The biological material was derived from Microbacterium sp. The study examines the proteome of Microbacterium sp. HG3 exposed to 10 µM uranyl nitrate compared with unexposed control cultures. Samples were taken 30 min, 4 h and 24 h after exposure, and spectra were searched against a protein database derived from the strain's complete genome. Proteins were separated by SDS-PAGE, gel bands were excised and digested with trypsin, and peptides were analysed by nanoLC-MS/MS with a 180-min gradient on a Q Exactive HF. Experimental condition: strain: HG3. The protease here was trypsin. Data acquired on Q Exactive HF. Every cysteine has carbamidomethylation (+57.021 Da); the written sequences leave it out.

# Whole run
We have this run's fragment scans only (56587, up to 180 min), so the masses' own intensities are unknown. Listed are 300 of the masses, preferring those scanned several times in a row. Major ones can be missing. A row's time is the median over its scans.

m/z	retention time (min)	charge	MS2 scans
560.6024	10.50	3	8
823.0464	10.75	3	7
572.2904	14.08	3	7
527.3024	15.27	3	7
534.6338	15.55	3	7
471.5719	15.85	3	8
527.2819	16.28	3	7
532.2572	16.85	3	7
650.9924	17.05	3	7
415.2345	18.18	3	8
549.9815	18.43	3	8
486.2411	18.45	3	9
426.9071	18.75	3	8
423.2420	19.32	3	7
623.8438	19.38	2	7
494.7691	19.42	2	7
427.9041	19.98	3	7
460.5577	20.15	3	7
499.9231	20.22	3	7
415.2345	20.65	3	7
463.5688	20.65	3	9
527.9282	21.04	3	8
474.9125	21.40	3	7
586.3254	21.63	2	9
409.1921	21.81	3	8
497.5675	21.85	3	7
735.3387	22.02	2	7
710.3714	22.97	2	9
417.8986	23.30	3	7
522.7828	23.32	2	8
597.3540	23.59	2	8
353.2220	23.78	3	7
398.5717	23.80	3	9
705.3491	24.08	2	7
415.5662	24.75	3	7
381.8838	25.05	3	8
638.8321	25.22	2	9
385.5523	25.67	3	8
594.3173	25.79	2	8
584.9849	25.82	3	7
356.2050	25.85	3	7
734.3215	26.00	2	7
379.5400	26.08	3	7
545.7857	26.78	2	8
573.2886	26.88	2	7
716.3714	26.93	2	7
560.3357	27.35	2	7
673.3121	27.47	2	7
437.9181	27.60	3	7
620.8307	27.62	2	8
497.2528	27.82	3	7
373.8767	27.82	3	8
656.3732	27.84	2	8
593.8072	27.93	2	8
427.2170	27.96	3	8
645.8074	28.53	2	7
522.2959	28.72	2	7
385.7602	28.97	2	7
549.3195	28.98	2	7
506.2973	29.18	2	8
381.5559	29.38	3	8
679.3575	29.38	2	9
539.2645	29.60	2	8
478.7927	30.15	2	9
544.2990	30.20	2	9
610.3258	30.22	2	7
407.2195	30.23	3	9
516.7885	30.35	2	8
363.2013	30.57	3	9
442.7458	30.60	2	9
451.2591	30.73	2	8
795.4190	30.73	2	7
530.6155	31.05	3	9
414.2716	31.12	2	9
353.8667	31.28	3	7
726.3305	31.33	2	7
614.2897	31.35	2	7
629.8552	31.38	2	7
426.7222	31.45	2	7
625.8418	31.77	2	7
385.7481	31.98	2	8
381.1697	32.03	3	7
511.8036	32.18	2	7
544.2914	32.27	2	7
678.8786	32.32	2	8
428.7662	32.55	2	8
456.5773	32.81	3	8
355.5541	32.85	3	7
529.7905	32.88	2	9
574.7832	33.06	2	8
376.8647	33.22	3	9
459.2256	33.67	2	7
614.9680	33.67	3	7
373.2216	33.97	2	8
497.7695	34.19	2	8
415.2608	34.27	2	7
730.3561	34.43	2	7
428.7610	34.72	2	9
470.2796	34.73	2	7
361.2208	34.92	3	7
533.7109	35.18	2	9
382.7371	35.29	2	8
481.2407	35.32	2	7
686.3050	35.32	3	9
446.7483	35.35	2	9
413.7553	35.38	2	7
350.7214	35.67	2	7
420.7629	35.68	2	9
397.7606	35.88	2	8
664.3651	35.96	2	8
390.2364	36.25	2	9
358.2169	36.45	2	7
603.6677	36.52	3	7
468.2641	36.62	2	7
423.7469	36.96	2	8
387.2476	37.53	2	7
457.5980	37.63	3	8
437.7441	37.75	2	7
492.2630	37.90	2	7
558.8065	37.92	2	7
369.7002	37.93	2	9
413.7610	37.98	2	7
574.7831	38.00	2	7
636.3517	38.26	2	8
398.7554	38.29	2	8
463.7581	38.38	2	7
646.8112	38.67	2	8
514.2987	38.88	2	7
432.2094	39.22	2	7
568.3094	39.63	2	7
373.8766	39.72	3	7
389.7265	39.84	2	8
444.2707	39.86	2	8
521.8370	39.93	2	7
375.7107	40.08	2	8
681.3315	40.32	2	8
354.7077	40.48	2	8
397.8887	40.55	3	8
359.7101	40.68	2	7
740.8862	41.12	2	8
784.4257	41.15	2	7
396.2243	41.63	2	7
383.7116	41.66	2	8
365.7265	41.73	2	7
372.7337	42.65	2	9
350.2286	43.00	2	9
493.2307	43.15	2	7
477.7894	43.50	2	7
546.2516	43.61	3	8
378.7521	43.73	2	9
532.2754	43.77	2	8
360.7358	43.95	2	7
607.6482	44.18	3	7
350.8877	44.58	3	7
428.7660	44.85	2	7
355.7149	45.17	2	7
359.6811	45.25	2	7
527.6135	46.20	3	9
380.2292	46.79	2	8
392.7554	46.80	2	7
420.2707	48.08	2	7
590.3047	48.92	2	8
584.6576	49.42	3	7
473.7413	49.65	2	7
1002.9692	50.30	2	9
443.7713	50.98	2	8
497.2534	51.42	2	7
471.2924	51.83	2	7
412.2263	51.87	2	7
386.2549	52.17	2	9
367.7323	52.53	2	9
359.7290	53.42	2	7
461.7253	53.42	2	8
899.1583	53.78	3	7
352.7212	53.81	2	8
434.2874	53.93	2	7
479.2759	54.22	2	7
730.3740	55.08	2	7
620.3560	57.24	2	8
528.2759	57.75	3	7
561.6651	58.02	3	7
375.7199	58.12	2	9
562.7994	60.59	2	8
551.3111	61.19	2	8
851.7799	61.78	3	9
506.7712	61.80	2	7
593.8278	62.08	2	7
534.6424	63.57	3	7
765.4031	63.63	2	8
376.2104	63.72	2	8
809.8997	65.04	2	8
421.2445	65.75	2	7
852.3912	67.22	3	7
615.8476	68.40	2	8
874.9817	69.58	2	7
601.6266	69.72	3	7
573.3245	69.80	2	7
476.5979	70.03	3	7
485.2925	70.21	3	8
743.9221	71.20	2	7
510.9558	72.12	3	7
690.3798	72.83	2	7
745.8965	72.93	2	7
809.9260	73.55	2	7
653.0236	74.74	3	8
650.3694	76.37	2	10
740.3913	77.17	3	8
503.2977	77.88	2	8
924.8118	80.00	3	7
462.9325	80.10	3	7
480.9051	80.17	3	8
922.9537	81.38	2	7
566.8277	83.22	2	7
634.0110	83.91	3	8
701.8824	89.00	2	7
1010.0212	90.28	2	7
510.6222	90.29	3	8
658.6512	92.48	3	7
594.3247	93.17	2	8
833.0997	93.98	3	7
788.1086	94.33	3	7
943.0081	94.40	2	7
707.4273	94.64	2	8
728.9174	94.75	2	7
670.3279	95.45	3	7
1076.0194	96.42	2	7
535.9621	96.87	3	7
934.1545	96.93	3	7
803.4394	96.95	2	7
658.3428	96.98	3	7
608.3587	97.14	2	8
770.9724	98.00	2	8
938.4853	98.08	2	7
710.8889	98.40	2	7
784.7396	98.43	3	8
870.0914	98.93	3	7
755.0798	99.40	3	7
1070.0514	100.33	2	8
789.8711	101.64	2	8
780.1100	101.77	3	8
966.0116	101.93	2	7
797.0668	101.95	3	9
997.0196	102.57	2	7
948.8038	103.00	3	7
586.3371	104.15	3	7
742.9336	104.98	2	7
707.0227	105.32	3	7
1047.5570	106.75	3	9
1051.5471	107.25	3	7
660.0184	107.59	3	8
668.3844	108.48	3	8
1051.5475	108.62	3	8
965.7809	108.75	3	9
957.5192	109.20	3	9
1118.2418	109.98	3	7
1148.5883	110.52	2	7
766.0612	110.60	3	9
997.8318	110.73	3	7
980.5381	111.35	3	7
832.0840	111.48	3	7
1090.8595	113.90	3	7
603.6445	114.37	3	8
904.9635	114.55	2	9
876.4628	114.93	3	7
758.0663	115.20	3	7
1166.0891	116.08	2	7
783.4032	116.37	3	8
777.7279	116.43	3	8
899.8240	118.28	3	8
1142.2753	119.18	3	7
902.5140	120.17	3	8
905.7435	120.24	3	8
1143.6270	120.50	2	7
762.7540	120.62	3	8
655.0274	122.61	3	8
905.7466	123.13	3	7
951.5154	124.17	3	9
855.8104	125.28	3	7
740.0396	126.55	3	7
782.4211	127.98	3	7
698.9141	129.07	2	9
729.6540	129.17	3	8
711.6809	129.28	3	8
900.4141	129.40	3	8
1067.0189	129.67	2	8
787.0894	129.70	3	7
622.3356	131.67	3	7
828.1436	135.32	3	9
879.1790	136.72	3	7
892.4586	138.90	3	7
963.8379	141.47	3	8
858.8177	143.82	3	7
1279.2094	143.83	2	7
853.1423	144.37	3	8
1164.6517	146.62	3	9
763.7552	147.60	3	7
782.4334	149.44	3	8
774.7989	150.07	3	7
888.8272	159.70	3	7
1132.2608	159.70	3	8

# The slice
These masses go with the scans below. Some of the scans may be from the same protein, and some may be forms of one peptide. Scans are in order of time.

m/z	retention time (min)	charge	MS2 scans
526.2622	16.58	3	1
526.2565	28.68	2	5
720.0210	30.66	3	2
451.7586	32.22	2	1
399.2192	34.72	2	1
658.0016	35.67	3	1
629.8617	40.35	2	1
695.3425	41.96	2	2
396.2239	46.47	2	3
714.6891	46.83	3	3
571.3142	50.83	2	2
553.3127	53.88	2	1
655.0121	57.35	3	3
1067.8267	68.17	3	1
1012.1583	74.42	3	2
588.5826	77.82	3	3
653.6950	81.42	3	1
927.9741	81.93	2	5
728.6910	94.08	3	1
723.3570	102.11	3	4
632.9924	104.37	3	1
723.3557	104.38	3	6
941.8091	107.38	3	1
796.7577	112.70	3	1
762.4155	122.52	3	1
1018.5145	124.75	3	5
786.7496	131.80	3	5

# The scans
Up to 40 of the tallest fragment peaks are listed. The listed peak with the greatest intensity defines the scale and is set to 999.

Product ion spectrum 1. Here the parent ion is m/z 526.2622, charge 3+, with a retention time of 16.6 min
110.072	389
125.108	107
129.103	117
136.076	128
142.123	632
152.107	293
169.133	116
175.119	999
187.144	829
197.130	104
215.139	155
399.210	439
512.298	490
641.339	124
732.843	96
Top candidate: LTGDREYTELSHR
Confidence: 90%
Interpreted peaks: {"Imm-H": 110.072, "Imm-Y": 136.076, "y1": 175.119, "a2": 187.144, "b2-H2O": 197.130, "b2": 215.139, "y3": 399.210, "y4": 512.298, "y5": 641.339}

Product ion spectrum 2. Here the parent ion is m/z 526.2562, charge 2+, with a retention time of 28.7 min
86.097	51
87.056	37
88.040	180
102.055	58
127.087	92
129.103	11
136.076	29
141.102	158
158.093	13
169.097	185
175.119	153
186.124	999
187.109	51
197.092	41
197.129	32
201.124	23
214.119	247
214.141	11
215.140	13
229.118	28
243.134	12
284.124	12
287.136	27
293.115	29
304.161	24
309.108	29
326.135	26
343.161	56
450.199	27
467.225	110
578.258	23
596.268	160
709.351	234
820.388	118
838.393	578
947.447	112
Top candidate: NVEIEYER
Confidence: 99%
Interpreted peaks: {"Imm-L/I": 86.097, "a1": 87.056, "Imm-E": 102.055, "Imm-Y": 136.076, "y1-NH3": 158.093, "y1": 175.119, "a2": 186.124, "b2-NH3": 197.092, "int(VE-CO)": 201.124, "b2": 214.119, "int(EI-CO)": 215.140, "int(VE)": 229.118, "int(EI)": 243.134, "y2-NH3": 287.136, "int(EY)": 293.115, "y2": 304.161, "b3-NH3": 326.135, "b3": 343.161, "y3-NH3": 450.199, "y3": 467.225, "y4-H2O": 578.258, "y4": 596.268, "y5": 709.351, "y6-H2O": 820.388, "y6": 838.393}

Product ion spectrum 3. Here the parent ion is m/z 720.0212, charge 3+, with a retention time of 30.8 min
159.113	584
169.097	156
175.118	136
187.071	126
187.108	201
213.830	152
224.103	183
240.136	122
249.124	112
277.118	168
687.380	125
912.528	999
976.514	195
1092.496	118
Top candidate: EGTPAATM[Oxidation]EDQVPKDVVQAR
Confidence: 60%
Interpreted peaks: {"int(PA)": 169.097, "y1": 175.118, "b2": 187.071, "int(PAA)": 240.136, "y6": 687.380, "y8": 912.528}

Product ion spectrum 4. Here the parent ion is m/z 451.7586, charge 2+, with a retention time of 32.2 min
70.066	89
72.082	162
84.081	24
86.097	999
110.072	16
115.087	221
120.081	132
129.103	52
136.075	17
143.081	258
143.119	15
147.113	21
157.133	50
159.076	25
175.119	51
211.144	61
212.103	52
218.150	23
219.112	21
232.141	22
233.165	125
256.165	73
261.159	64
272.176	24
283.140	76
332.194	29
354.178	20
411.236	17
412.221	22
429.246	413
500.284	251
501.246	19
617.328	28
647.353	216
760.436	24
Top candidate: AALFAPNAK
Confidence: 99%
Interpreted peaks: {"Imm-P": 70.066, "Imm-K-NH3": 84.081, "Imm-L/I": 86.097, "a2": 115.087, "Imm-F": 120.081, "y1-H2O": 129.103, "b2": 143.081, "y1": 147.113, "int(PN)": 212.103, "y2": 218.150, "int(FA)": 219.112, "int(LF-CO)": 233.165, "b3": 256.165, "int(LF)": 261.159, "int(APN)": 283.140, "y3": 332.194, "int(APNA)": 354.178, "y4-H2O": 411.236, "y4-NH3": 412.221, "y4": 429.246, "y5": 500.284, "y6": 647.353, "y7": 760.436}

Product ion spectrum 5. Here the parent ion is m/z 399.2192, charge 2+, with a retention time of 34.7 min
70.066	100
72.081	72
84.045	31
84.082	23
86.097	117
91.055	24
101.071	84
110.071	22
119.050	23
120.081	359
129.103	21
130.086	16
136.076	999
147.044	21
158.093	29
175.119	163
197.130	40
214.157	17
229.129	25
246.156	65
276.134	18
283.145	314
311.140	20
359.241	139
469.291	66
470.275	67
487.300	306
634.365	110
Top candidate: YAGFLAR
Confidence: 95%
Interpreted peaks: {"Imm-L/I": 86.097, "Imm-F": 120.081, "Imm-Y": 136.076, "y1-NH3": 158.093, "y1": 175.119, "y2-NH3": 229.129, "y2": 246.156, "int(AGF)": 276.134, "y3": 359.241, "y6": 634.365}

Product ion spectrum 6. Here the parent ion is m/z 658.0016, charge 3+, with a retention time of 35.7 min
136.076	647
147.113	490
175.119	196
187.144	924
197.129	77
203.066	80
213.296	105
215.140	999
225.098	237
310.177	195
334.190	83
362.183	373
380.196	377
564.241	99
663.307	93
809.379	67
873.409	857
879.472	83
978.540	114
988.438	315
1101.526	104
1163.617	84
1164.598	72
Top candidate: ELHSDVQNAVLRGENYK
Confidence: 90%
Interpreted peaks: {"Imm-Y": 136.076, "y1": 147.113, "int(SD)": 203.066, "a2": 215.140, "int(HS)": 225.098, "y2": 310.177, "b3-H2O": 362.183, "b3": 380.196, "b5-H2O": 564.241, "b6-H2O": 663.307, "b7": 809.379, "y7": 879.472, "y8": 978.540, "y10": 1163.617}

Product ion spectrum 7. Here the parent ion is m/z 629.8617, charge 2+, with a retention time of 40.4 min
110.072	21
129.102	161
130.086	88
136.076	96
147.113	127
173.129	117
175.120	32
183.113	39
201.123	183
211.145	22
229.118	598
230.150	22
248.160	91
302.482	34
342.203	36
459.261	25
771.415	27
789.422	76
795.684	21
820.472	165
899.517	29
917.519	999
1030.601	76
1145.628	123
Top candidate: IDLPGYRPVTK
Confidence: 98%
Interpreted peaks: {"y1-H2O": 129.102, "y1-NH3": 130.086, "Imm-Y": 136.076, "y1": 147.113, "a2": 201.123, "int(LP)": 211.145, "b2": 229.118, "y2-H2O": 230.150, "y2": 248.160, "b3": 342.203, "y8++": 459.261, "y7": 820.472, "y8-H2O": 899.517, "y8": 917.519, "y9": 1030.601, "y10": 1145.628}

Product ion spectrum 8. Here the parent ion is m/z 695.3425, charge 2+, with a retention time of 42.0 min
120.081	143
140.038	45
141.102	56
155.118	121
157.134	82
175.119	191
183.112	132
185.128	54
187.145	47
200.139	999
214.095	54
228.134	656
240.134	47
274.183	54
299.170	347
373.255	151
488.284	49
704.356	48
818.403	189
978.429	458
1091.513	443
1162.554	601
Top candidate: NIALCNSEDVVR
Confidence: 99%
Interpreted peaks: {"int(IA-CO)": 157.134, "y1": 175.119, "int(IA)": 185.128, "a2": 200.139, "b2": 228.134, "y2": 274.183, "b3": 299.170, "y3": 373.255, "y4": 488.284, "y6": 704.356, "y7": 818.403, "y8": 978.429, "y9": 1091.513, "y10": 1162.554}

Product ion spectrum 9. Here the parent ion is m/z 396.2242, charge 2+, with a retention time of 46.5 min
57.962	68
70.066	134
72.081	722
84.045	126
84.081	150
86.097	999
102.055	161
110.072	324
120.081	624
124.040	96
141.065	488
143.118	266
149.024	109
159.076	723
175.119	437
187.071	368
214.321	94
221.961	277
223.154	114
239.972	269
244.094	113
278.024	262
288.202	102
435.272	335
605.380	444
Top candidate: GEGIFLR
Confidence: 99%
Interpreted peaks: {"Imm-E-H2O": 84.045, "Imm-L/I": 86.097, "Imm-E": 102.055, "Imm-F": 120.081, "a2": 159.076, "y1": 175.119, "b2": 187.071, "b3": 244.094, "y2": 288.202, "y3": 435.272, "y5": 605.380}

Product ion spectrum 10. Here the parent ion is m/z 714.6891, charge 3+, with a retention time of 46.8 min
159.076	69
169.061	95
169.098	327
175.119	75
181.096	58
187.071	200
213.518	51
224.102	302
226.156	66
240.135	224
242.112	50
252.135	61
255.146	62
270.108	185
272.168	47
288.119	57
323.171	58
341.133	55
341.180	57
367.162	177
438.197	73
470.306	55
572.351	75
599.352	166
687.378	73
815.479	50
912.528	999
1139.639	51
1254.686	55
Top candidate: EGTPAATMEDQVPKDVVQAR
Confidence: 90%
Interpreted peaks: {"a2": 159.076, "b2-H2O": 169.061, "int(PA)": 169.098, "y1": 175.119, "b2": 187.071, "int(PK)": 226.156, "int(PAA)": 240.135, "b3-H2O": 270.108, "b3": 288.119, "int(PKD)": 341.180, "b4-H2O": 367.162, "b5-H2O": 438.197, "y5": 572.351, "y6": 687.378, "y7": 815.479, "y8": 912.528, "y11": 1254.686}

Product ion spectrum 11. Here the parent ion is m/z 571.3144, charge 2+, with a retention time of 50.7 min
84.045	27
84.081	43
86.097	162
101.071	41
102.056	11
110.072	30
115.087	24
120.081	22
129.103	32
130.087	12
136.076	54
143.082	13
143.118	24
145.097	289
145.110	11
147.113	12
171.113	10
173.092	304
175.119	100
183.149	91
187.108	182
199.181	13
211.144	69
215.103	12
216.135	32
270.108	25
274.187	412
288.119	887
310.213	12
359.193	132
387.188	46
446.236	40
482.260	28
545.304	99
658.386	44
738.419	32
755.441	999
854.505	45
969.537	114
Top candidate: TADVPIVGDVR
Confidence: 99%
Interpreted peaks: {"Imm-L/I": 86.097, "a2": 145.097, "b2": 173.092, "y1": 175.119, "int(PI-CO)": 183.149, "int(DV-CO)": 187.108, "int(PI)": 211.144, "int(DV)": 215.103, "b3-H2O": 270.108, "y2": 274.187, "b3": 288.119, "int(VPI)": 310.213, "a4": 359.193, "b4": 387.188, "y4": 446.236, "int(PIVGD)": 482.260, "y5": 545.304, "y6": 658.386, "y7-NH3": 738.419, "y7": 755.441, "y8": 854.505, "y9": 969.537}

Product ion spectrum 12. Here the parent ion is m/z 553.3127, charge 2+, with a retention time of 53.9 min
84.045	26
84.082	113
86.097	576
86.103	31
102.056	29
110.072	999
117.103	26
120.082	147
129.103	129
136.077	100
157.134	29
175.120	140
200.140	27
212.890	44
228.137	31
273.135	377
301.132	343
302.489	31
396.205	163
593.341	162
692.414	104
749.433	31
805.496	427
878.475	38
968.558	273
Top candidate: HYLVFITGR
Confidence: 99%
Interpreted peaks: {"Imm-L/I": 86.097, "Imm-H": 110.072, "Imm-F": 120.082, "Imm-Y": 136.077, "y1": 175.120, "a2": 273.135, "b2": 301.132, "b3-H2O": 396.205, "y5": 593.341, "y6": 692.414, "y7": 805.496, "y8": 968.558}

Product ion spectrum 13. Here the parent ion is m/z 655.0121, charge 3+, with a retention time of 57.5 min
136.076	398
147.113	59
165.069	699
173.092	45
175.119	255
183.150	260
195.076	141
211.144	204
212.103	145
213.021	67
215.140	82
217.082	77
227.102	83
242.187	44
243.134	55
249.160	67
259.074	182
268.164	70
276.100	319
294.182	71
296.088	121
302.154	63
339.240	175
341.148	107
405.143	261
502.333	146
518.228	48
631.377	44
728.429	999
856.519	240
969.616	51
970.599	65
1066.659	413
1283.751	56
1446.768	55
Top candidate: M[Oxidation]QELYSEPIKPELITR
Confidence: 99%
Interpreted peaks: {"Imm-Y": 136.076, "y1": 175.119, "int(PI-CO)": 183.150, "int(PI)": 211.144, "b2-CH4SO": 212.103, "int(IT)": 215.140, "int(SE)": 217.082, "int(EP)": 227.102, "int(IK)": 242.187, "int(EL)": 243.134, "b2-NH3": 259.074, "b2": 276.100, "int(PIK)": 339.240, "b3": 405.143, "y4": 502.333, "b4": 518.228, "y5": 631.377, "y6": 728.429, "y7": 856.519, "y8": 969.616, "y9": 1066.659}

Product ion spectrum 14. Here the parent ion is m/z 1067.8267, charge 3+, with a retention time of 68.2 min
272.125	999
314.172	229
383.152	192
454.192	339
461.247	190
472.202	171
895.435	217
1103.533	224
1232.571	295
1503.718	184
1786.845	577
Top candidate: EAAEALESIDDAEAPEGTAVEHAAAYESAQR
Confidence: 90%
Interpreted peaks: {"b3": 272.125, "int(EAL)": 314.172, "b4-H2O": 383.152, "b5-H2O": 454.192, "y4": 461.247, "b5": 472.202, "y8": 895.435, "y10": 1103.533, "y11": 1232.571, "y14": 1503.718, "y17": 1786.845}

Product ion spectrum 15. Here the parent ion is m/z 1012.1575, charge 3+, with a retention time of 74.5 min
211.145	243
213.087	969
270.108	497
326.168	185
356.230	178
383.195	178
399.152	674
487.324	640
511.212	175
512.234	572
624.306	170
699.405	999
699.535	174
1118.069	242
Top candidate: LPDGEGMTPTSEIVDRWNAEHPDIQVK
Confidence: 60%
Interpreted peaks: {"b2": 211.145, "int(PD)": 213.087, "int(PDG)": 270.108, "b3": 326.168, "y3-H2O": 356.230, "b4": 383.195, "int(PDGE)": 399.152, "y4": 487.324, "b5": 512.234, "y6": 699.405}

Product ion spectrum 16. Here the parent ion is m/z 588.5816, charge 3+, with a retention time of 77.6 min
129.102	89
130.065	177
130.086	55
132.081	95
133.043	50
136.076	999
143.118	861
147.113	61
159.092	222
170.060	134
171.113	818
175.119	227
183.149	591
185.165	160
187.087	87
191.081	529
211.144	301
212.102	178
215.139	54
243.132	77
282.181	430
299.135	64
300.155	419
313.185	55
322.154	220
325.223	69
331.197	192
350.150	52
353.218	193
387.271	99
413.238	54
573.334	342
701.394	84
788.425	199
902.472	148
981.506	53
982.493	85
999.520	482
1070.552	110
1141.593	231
Top candidate: no reliable match
Some peaks fit a peptide that may have been co-isolated: GLELPIAAPNSQGELVR [z=3] - b2 171.113, y1 175.119, b3 300.155, y3 387.271, b4 413.238, y5 573.334, y6 701.394, y7 788.425, y8 902.472, y9 999.520, y10 1070.552, y11 1141.593

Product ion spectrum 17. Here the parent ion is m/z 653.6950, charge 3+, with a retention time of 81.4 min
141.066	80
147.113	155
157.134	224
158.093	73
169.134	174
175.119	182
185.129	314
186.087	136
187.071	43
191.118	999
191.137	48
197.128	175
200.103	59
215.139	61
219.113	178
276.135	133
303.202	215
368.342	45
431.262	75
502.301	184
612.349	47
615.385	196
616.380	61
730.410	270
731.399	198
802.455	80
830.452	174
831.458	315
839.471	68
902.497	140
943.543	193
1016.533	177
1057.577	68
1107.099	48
Top candidate: AFGAIRDVINATDLAQGVK
Confidence: 99%
Interpreted peaks: {"y1": 147.113, "int(AI-CO)": 157.134, "int(NA-CO)": 158.093, "int(AI)": 185.129, "int(NA)": 186.087, "a2": 191.118, "int(AQ)": 200.103, "b2": 219.113, "b3": 276.135, "y3": 303.202, "y4": 431.262, "y5": 502.301, "y6": 615.385, "y7": 730.410, "a8": 802.455, "b8": 830.452, "y8": 831.458, "y9": 902.497, "b9": 943.543, "y10": 1016.533, "b10": 1057.577}

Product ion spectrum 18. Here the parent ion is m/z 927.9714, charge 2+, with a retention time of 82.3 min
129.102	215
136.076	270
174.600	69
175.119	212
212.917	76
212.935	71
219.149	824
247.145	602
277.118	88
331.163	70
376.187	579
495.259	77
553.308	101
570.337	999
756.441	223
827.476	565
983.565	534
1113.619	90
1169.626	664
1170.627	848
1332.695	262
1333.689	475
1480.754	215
Top candidate: FVEFYGEGVASVPLANR
Confidence: 99%
Interpreted peaks: {"Imm-Y": 136.076, "y1": 175.119, "a2": 219.149, "b2": 247.145, "int(EF)": 277.118, "b3": 376.187, "y5-NH3": 553.308, "y5": 570.337, "y7": 756.441, "y8": 827.476, "y10": 983.565, "y12": 1169.626, "y12 isotope": 1170.627, "y13": 1332.695}

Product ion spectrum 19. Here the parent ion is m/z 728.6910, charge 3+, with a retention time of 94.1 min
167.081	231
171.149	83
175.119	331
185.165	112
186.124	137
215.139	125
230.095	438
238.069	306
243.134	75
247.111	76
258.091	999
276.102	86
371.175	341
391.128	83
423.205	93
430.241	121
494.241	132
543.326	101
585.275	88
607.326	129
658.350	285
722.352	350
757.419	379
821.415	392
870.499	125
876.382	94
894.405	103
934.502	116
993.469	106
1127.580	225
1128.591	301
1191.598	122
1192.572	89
Top candidate: VVM[Oxidation]QDFTGVPCIVDLATM[Oxidation]R
Confidence: 99%
Interpreted peaks: {"a2": 171.149, "y1": 175.119, "int(PCI)": 371.175, "int(M[Oxidation]QD)": 391.128, "y3": 423.205, "y4-CH4SO": 430.241, "y4": 494.241, "y5-CH4SO": 543.326, "int(PCIVD)": 585.275, "y5": 607.326, "y6-CH4SO": 658.350, "y6": 722.352, "y7-CH4SO": 757.419, "y7": 821.415, "b8-H2O": 876.382, "b8": 894.405, "y8": 934.502, "b9": 993.469, "y10": 1191.598}

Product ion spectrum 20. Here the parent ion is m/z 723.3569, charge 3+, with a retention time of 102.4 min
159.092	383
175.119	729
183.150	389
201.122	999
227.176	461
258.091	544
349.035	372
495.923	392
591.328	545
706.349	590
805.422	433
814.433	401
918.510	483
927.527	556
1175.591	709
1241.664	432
Against scan 19, the neutral mass is about 16.00 Da lighter. Shared peaks include that scan's y1. Moved by the same mass: scan 19's y5 to 591.328, y6 to 706.349, y7 to 805.422, y8 to 918.510, y10 to 1175.591.
Top candidate: VVM[Oxidation]QDFTGVPCIVDLATMR
Confidence: 90%
Interpreted peaks: {"y1": 175.119, "int(PC)": 258.091, "y5": 591.328, "y6": 706.349, "y7": 805.422, "y8": 918.510, "y10": 1175.591}

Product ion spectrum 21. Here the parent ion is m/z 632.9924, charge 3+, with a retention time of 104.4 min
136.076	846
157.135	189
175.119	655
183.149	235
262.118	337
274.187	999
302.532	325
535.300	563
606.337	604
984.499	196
Top candidate: FGGAPIAEAVNTYAAAFAR
Confidence: 90%
Interpreted peaks: {"Imm-Y": 136.076, "y1": 175.119, "b3": 262.118, "y5": 535.300, "y6": 606.337, "y9": 984.499}

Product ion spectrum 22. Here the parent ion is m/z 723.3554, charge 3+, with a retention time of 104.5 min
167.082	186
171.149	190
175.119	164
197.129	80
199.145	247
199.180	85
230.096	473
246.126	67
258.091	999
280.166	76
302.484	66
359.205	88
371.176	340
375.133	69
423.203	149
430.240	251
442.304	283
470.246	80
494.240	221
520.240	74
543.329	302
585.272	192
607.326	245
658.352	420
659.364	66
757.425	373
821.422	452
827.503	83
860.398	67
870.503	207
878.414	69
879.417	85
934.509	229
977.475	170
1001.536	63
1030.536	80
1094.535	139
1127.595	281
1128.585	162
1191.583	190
Relative to scan 19, this peptide measures about 16.01 Da lighter. Shared peaks include that scan's y1, y3, y4, y5, y7, y8 and y10. Shifted by that mass: scan 19's b8 to 878.414, b9 to 977.475.
Top candidate: VVMQDFTGVPCIVDLATM[Oxidation]R
Confidence: 99%
Interpreted peaks: {"a2": 171.149, "y1": 175.119, "b2": 199.145, "y3-CH4SO": 359.205, "int(PCI)": 371.176, "int(MQD)": 375.133, "y3": 423.203, "y4-CH4SO": 430.240, "int(VPCI)": 470.246, "y4": 494.240, "y5-CH4SO": 543.329, "int(PCIVD)": 585.272, "y5": 607.326, "y6-CH4SO": 658.352, "y7-CH4SO": 757.425, "y7": 821.422, "b8-H2O": 860.398, "y8-CH4SO": 870.503, "b8": 878.414, "y8": 934.509, "b9": 977.475, "y9-CH4SO": 1030.536, "y9": 1094.535, "y10-CH4SO": 1127.595, "y10": 1191.583}

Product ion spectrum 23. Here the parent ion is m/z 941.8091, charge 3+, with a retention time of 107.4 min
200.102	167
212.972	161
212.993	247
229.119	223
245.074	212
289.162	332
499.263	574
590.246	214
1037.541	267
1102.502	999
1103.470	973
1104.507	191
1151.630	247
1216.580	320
Top candidate: RAGVDPLQAEIDEVILGAANQAGEDNR with an M+2 precursor
Confidence: 45%
Alternative assignments: RAGVDPLQAEIDEVILGAAN[Deamidated]QAGEDNR with an M+1 precursor, 10%
The extra dalton could be deamidation or an isotope peak.
Interpreted peaks (best match): {"int(QA)": 200.102, "int(ID)": 229.119, "y2": 289.162, "b5": 499.263, "y5": 590.246, "b10": 1037.541, "y11": 1102.502}

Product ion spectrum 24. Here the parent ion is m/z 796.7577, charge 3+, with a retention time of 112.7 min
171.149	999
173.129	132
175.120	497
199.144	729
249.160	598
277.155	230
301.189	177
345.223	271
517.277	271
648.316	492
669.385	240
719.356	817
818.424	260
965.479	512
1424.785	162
Top candidate: VVFATPRPILEEAFVAMGDAVR
Confidence: 90%
Interpreted peaks: {"a2": 171.149, "y1": 175.120, "b2": 199.144, "y3": 345.223, "y5": 517.277, "y6": 648.316, "y7": 719.356, "y8": 818.424, "y9": 965.479}

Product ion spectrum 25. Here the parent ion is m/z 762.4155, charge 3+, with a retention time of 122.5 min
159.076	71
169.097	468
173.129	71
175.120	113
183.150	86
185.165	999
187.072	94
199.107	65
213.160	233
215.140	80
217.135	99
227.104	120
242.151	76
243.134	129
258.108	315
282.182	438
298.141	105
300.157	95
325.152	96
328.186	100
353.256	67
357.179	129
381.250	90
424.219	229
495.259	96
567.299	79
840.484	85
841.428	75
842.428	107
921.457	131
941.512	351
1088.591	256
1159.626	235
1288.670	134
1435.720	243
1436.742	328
Top candidate: VIDAAPALVFEAFTTVQHLSR
Confidence: 90%
Interpreted peaks: {"int(DA-CO)": 159.076, "int(AP)": 169.097, "y1": 175.120, "a2": 185.165, "int(DA)": 187.072, "b2": 213.160, "int(DAA)": 258.108, "int(PAL)": 282.182, "int(IDA)": 300.157, "b3": 328.186, "int(PALV)": 381.250, "y7": 840.484, "y8": 941.512, "y9": 1088.591, "y10": 1159.626, "y11": 1288.670, "y12": 1435.720}

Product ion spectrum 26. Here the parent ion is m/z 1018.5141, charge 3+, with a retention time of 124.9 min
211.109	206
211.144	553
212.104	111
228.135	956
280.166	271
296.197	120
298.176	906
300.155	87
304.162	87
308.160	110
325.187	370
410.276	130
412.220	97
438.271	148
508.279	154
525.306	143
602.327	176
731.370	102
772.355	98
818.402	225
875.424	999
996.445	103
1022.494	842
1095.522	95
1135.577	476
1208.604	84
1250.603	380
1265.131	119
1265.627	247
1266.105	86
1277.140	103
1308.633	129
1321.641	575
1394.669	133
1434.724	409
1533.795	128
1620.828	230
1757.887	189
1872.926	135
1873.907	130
Top candidate: INPLSPAEM[Oxidation]VIDHSVIADLFGSENALER
Confidence: 99%
Interpreted peaks: {"b2-NH3": 211.109, "int(PL)": 211.144, "int(NP)": 212.104, "b2": 228.135, "int(PLS-H2O)": 280.166, "int(PLS)": 298.176, "int(IAD)": 300.155, "y2": 304.162, "b3-NH3": 308.160, "b3": 325.187, "a4": 410.276, "int(NPLS)": 412.220, "b4": 438.271, "b5-NH3": 508.279, "b5": 525.306, "y5": 602.327, "y6": 731.370, "y7": 818.402, "y8": 875.424, "y9": 1022.494, "y10": 1135.577, "y11": 1250.603, "y23++": 1265.131, "y23++ isotope": 1265.627, "y24++": 1308.633, "y12": 1321.641, "y13": 1434.724, "y14": 1533.795, "y15": 1620.828, "y16": 1757.887, "y17": 1872.926}

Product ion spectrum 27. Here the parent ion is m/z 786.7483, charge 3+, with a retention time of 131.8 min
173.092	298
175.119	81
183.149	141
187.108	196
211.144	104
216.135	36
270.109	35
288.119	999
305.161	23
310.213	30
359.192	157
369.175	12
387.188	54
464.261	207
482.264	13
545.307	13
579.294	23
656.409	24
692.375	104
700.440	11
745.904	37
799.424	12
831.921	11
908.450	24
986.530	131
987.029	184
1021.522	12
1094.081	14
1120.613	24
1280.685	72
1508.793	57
Compared with scan 11, the neutral mass is about 1216.61 Da heavier. The peaks in common include that scan's b2, b3, b4 and y1.
Top candidate: TADVPIVGDVRDVLTDLDAAFR
Confidence: 99%
Interpreted peaks: {"b2": 173.092, "y1": 175.119, "int(PI-CO)": 183.149, "int(PI)": 211.144, "b3-H2O": 270.109, "b3": 288.119, "y2-NH3": 305.161, "int(VPI)": 310.213, "a4": 359.192, "b4-H2O": 369.175, "b4": 387.188, "y4": 464.261, "int(PIVGD)": 482.264, "y5": 579.294, "y6": 692.375, "y13++": 745.904, "y15++": 831.921, "y8": 908.450, "y18++": 986.530, "y18++ isotope": 987.029, "y10": 1120.613}

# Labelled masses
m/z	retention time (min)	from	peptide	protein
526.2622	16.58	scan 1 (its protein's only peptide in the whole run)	LTGDREYTELSHR	D-arabinono-1,4-lactone oxidase (A0AAJ5SI63) (rests on one peptide)
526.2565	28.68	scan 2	NVEIEYER	Aconitate hydratase A (A0AAD3X587)
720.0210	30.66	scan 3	EGTPAATM[Oxidation]EDQVPKDVVQAR (uncertain)	-
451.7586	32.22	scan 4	AALFAPNAK	Acetolactate synthase (A0AAJ5SGX7)
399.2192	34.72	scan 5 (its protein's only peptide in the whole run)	YAGFLAR	Carrier domain-containing protein (A0A4Y4B642) (rests on one peptide)
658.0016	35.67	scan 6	ELHSDVQNAVLRGENYK	-
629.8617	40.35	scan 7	IDLPGYRPVTK	Acetolactate synthase (A0AAJ5SGX7)
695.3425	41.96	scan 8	NIALCNSEDVVR	-
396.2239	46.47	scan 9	GEGIFLR	-
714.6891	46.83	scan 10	EGTPAATMEDQVPKDVVQAR	-
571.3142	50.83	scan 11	TADVPIVGDVR	Acetolactate synthase (A0AAJ5SGX7)
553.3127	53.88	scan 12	HYLVFITGR	-
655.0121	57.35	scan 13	M[Oxidation]QELYSEPIKPELITR	-
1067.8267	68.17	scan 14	EAAEALESIDDAEAPEGTAVEHAAAYESAQR	-
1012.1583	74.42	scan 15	LPDGEGMTPTSEIVDRWNAEHPDIQVK (uncertain)	-
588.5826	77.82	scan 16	unknown	-
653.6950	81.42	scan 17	AFGAIRDVINATDLAQGVK	Asp23/Gls24 family envelope stress response protein (A0AAD3ZZ12)
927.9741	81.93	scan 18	FVEFYGEGVASVPLANR	Aconitate hydratase A (A0AAD3X587)
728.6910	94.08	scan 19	VVM[Oxidation]QDFTGVPCIVDLATM[Oxidation]R	Aconitate hydratase A (A0AAD3X587)
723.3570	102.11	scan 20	VVM[Oxidation]QDFTGVPCIVDLATMR	Aconitate hydratase A (A0AAD3X587)
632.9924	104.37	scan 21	FGGAPIAEAVNTYAAAFAR	-
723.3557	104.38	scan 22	VVMQDFTGVPCIVDLATM[Oxidation]R	Aconitate hydratase A (A0AAD3X587)
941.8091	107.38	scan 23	RAGVDPLQAEIDEVILGAANQAGEDNR with an M+2 precursor (only a guess)	-
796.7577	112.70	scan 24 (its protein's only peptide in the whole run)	VVFATPRPILEEAFVAMGDAVR	Aminotransferase class I/II-fold pyridoxal phosphate-dependent enzyme (A0ACD4B6Y2) (rests on one peptide)
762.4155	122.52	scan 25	VIDAAPALVFEAFTTVQHLSR	-
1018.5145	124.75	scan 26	INPLSPAEM[Oxidation]VIDHSVIADLFGSENALER	Aconitate hydratase A (A0AAD3X587)
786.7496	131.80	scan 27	TADVPIVGDVRDVLTDLDAAFR	Acetolactate synthase (A0AAJ5SGX7)

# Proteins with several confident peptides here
- Scans 2, 18, 19, 20, 22 and 26: 4 peptides of Aconitate hydratase A (F6W70_08850, A0AAD3X587, Microbacterium maritypicum). These scans cover residues 82-100, 113-148 and 280-296 of its 944 residues.
- Scans 4, 7, 11 and 27: 4 peptides of Acetolactate synthase (PWF71_09400, A0AAJ5SGX7, Microbacterium maritypicum). These scans cover residues 196-206, 307-315 and 331-352 of its 600 residues.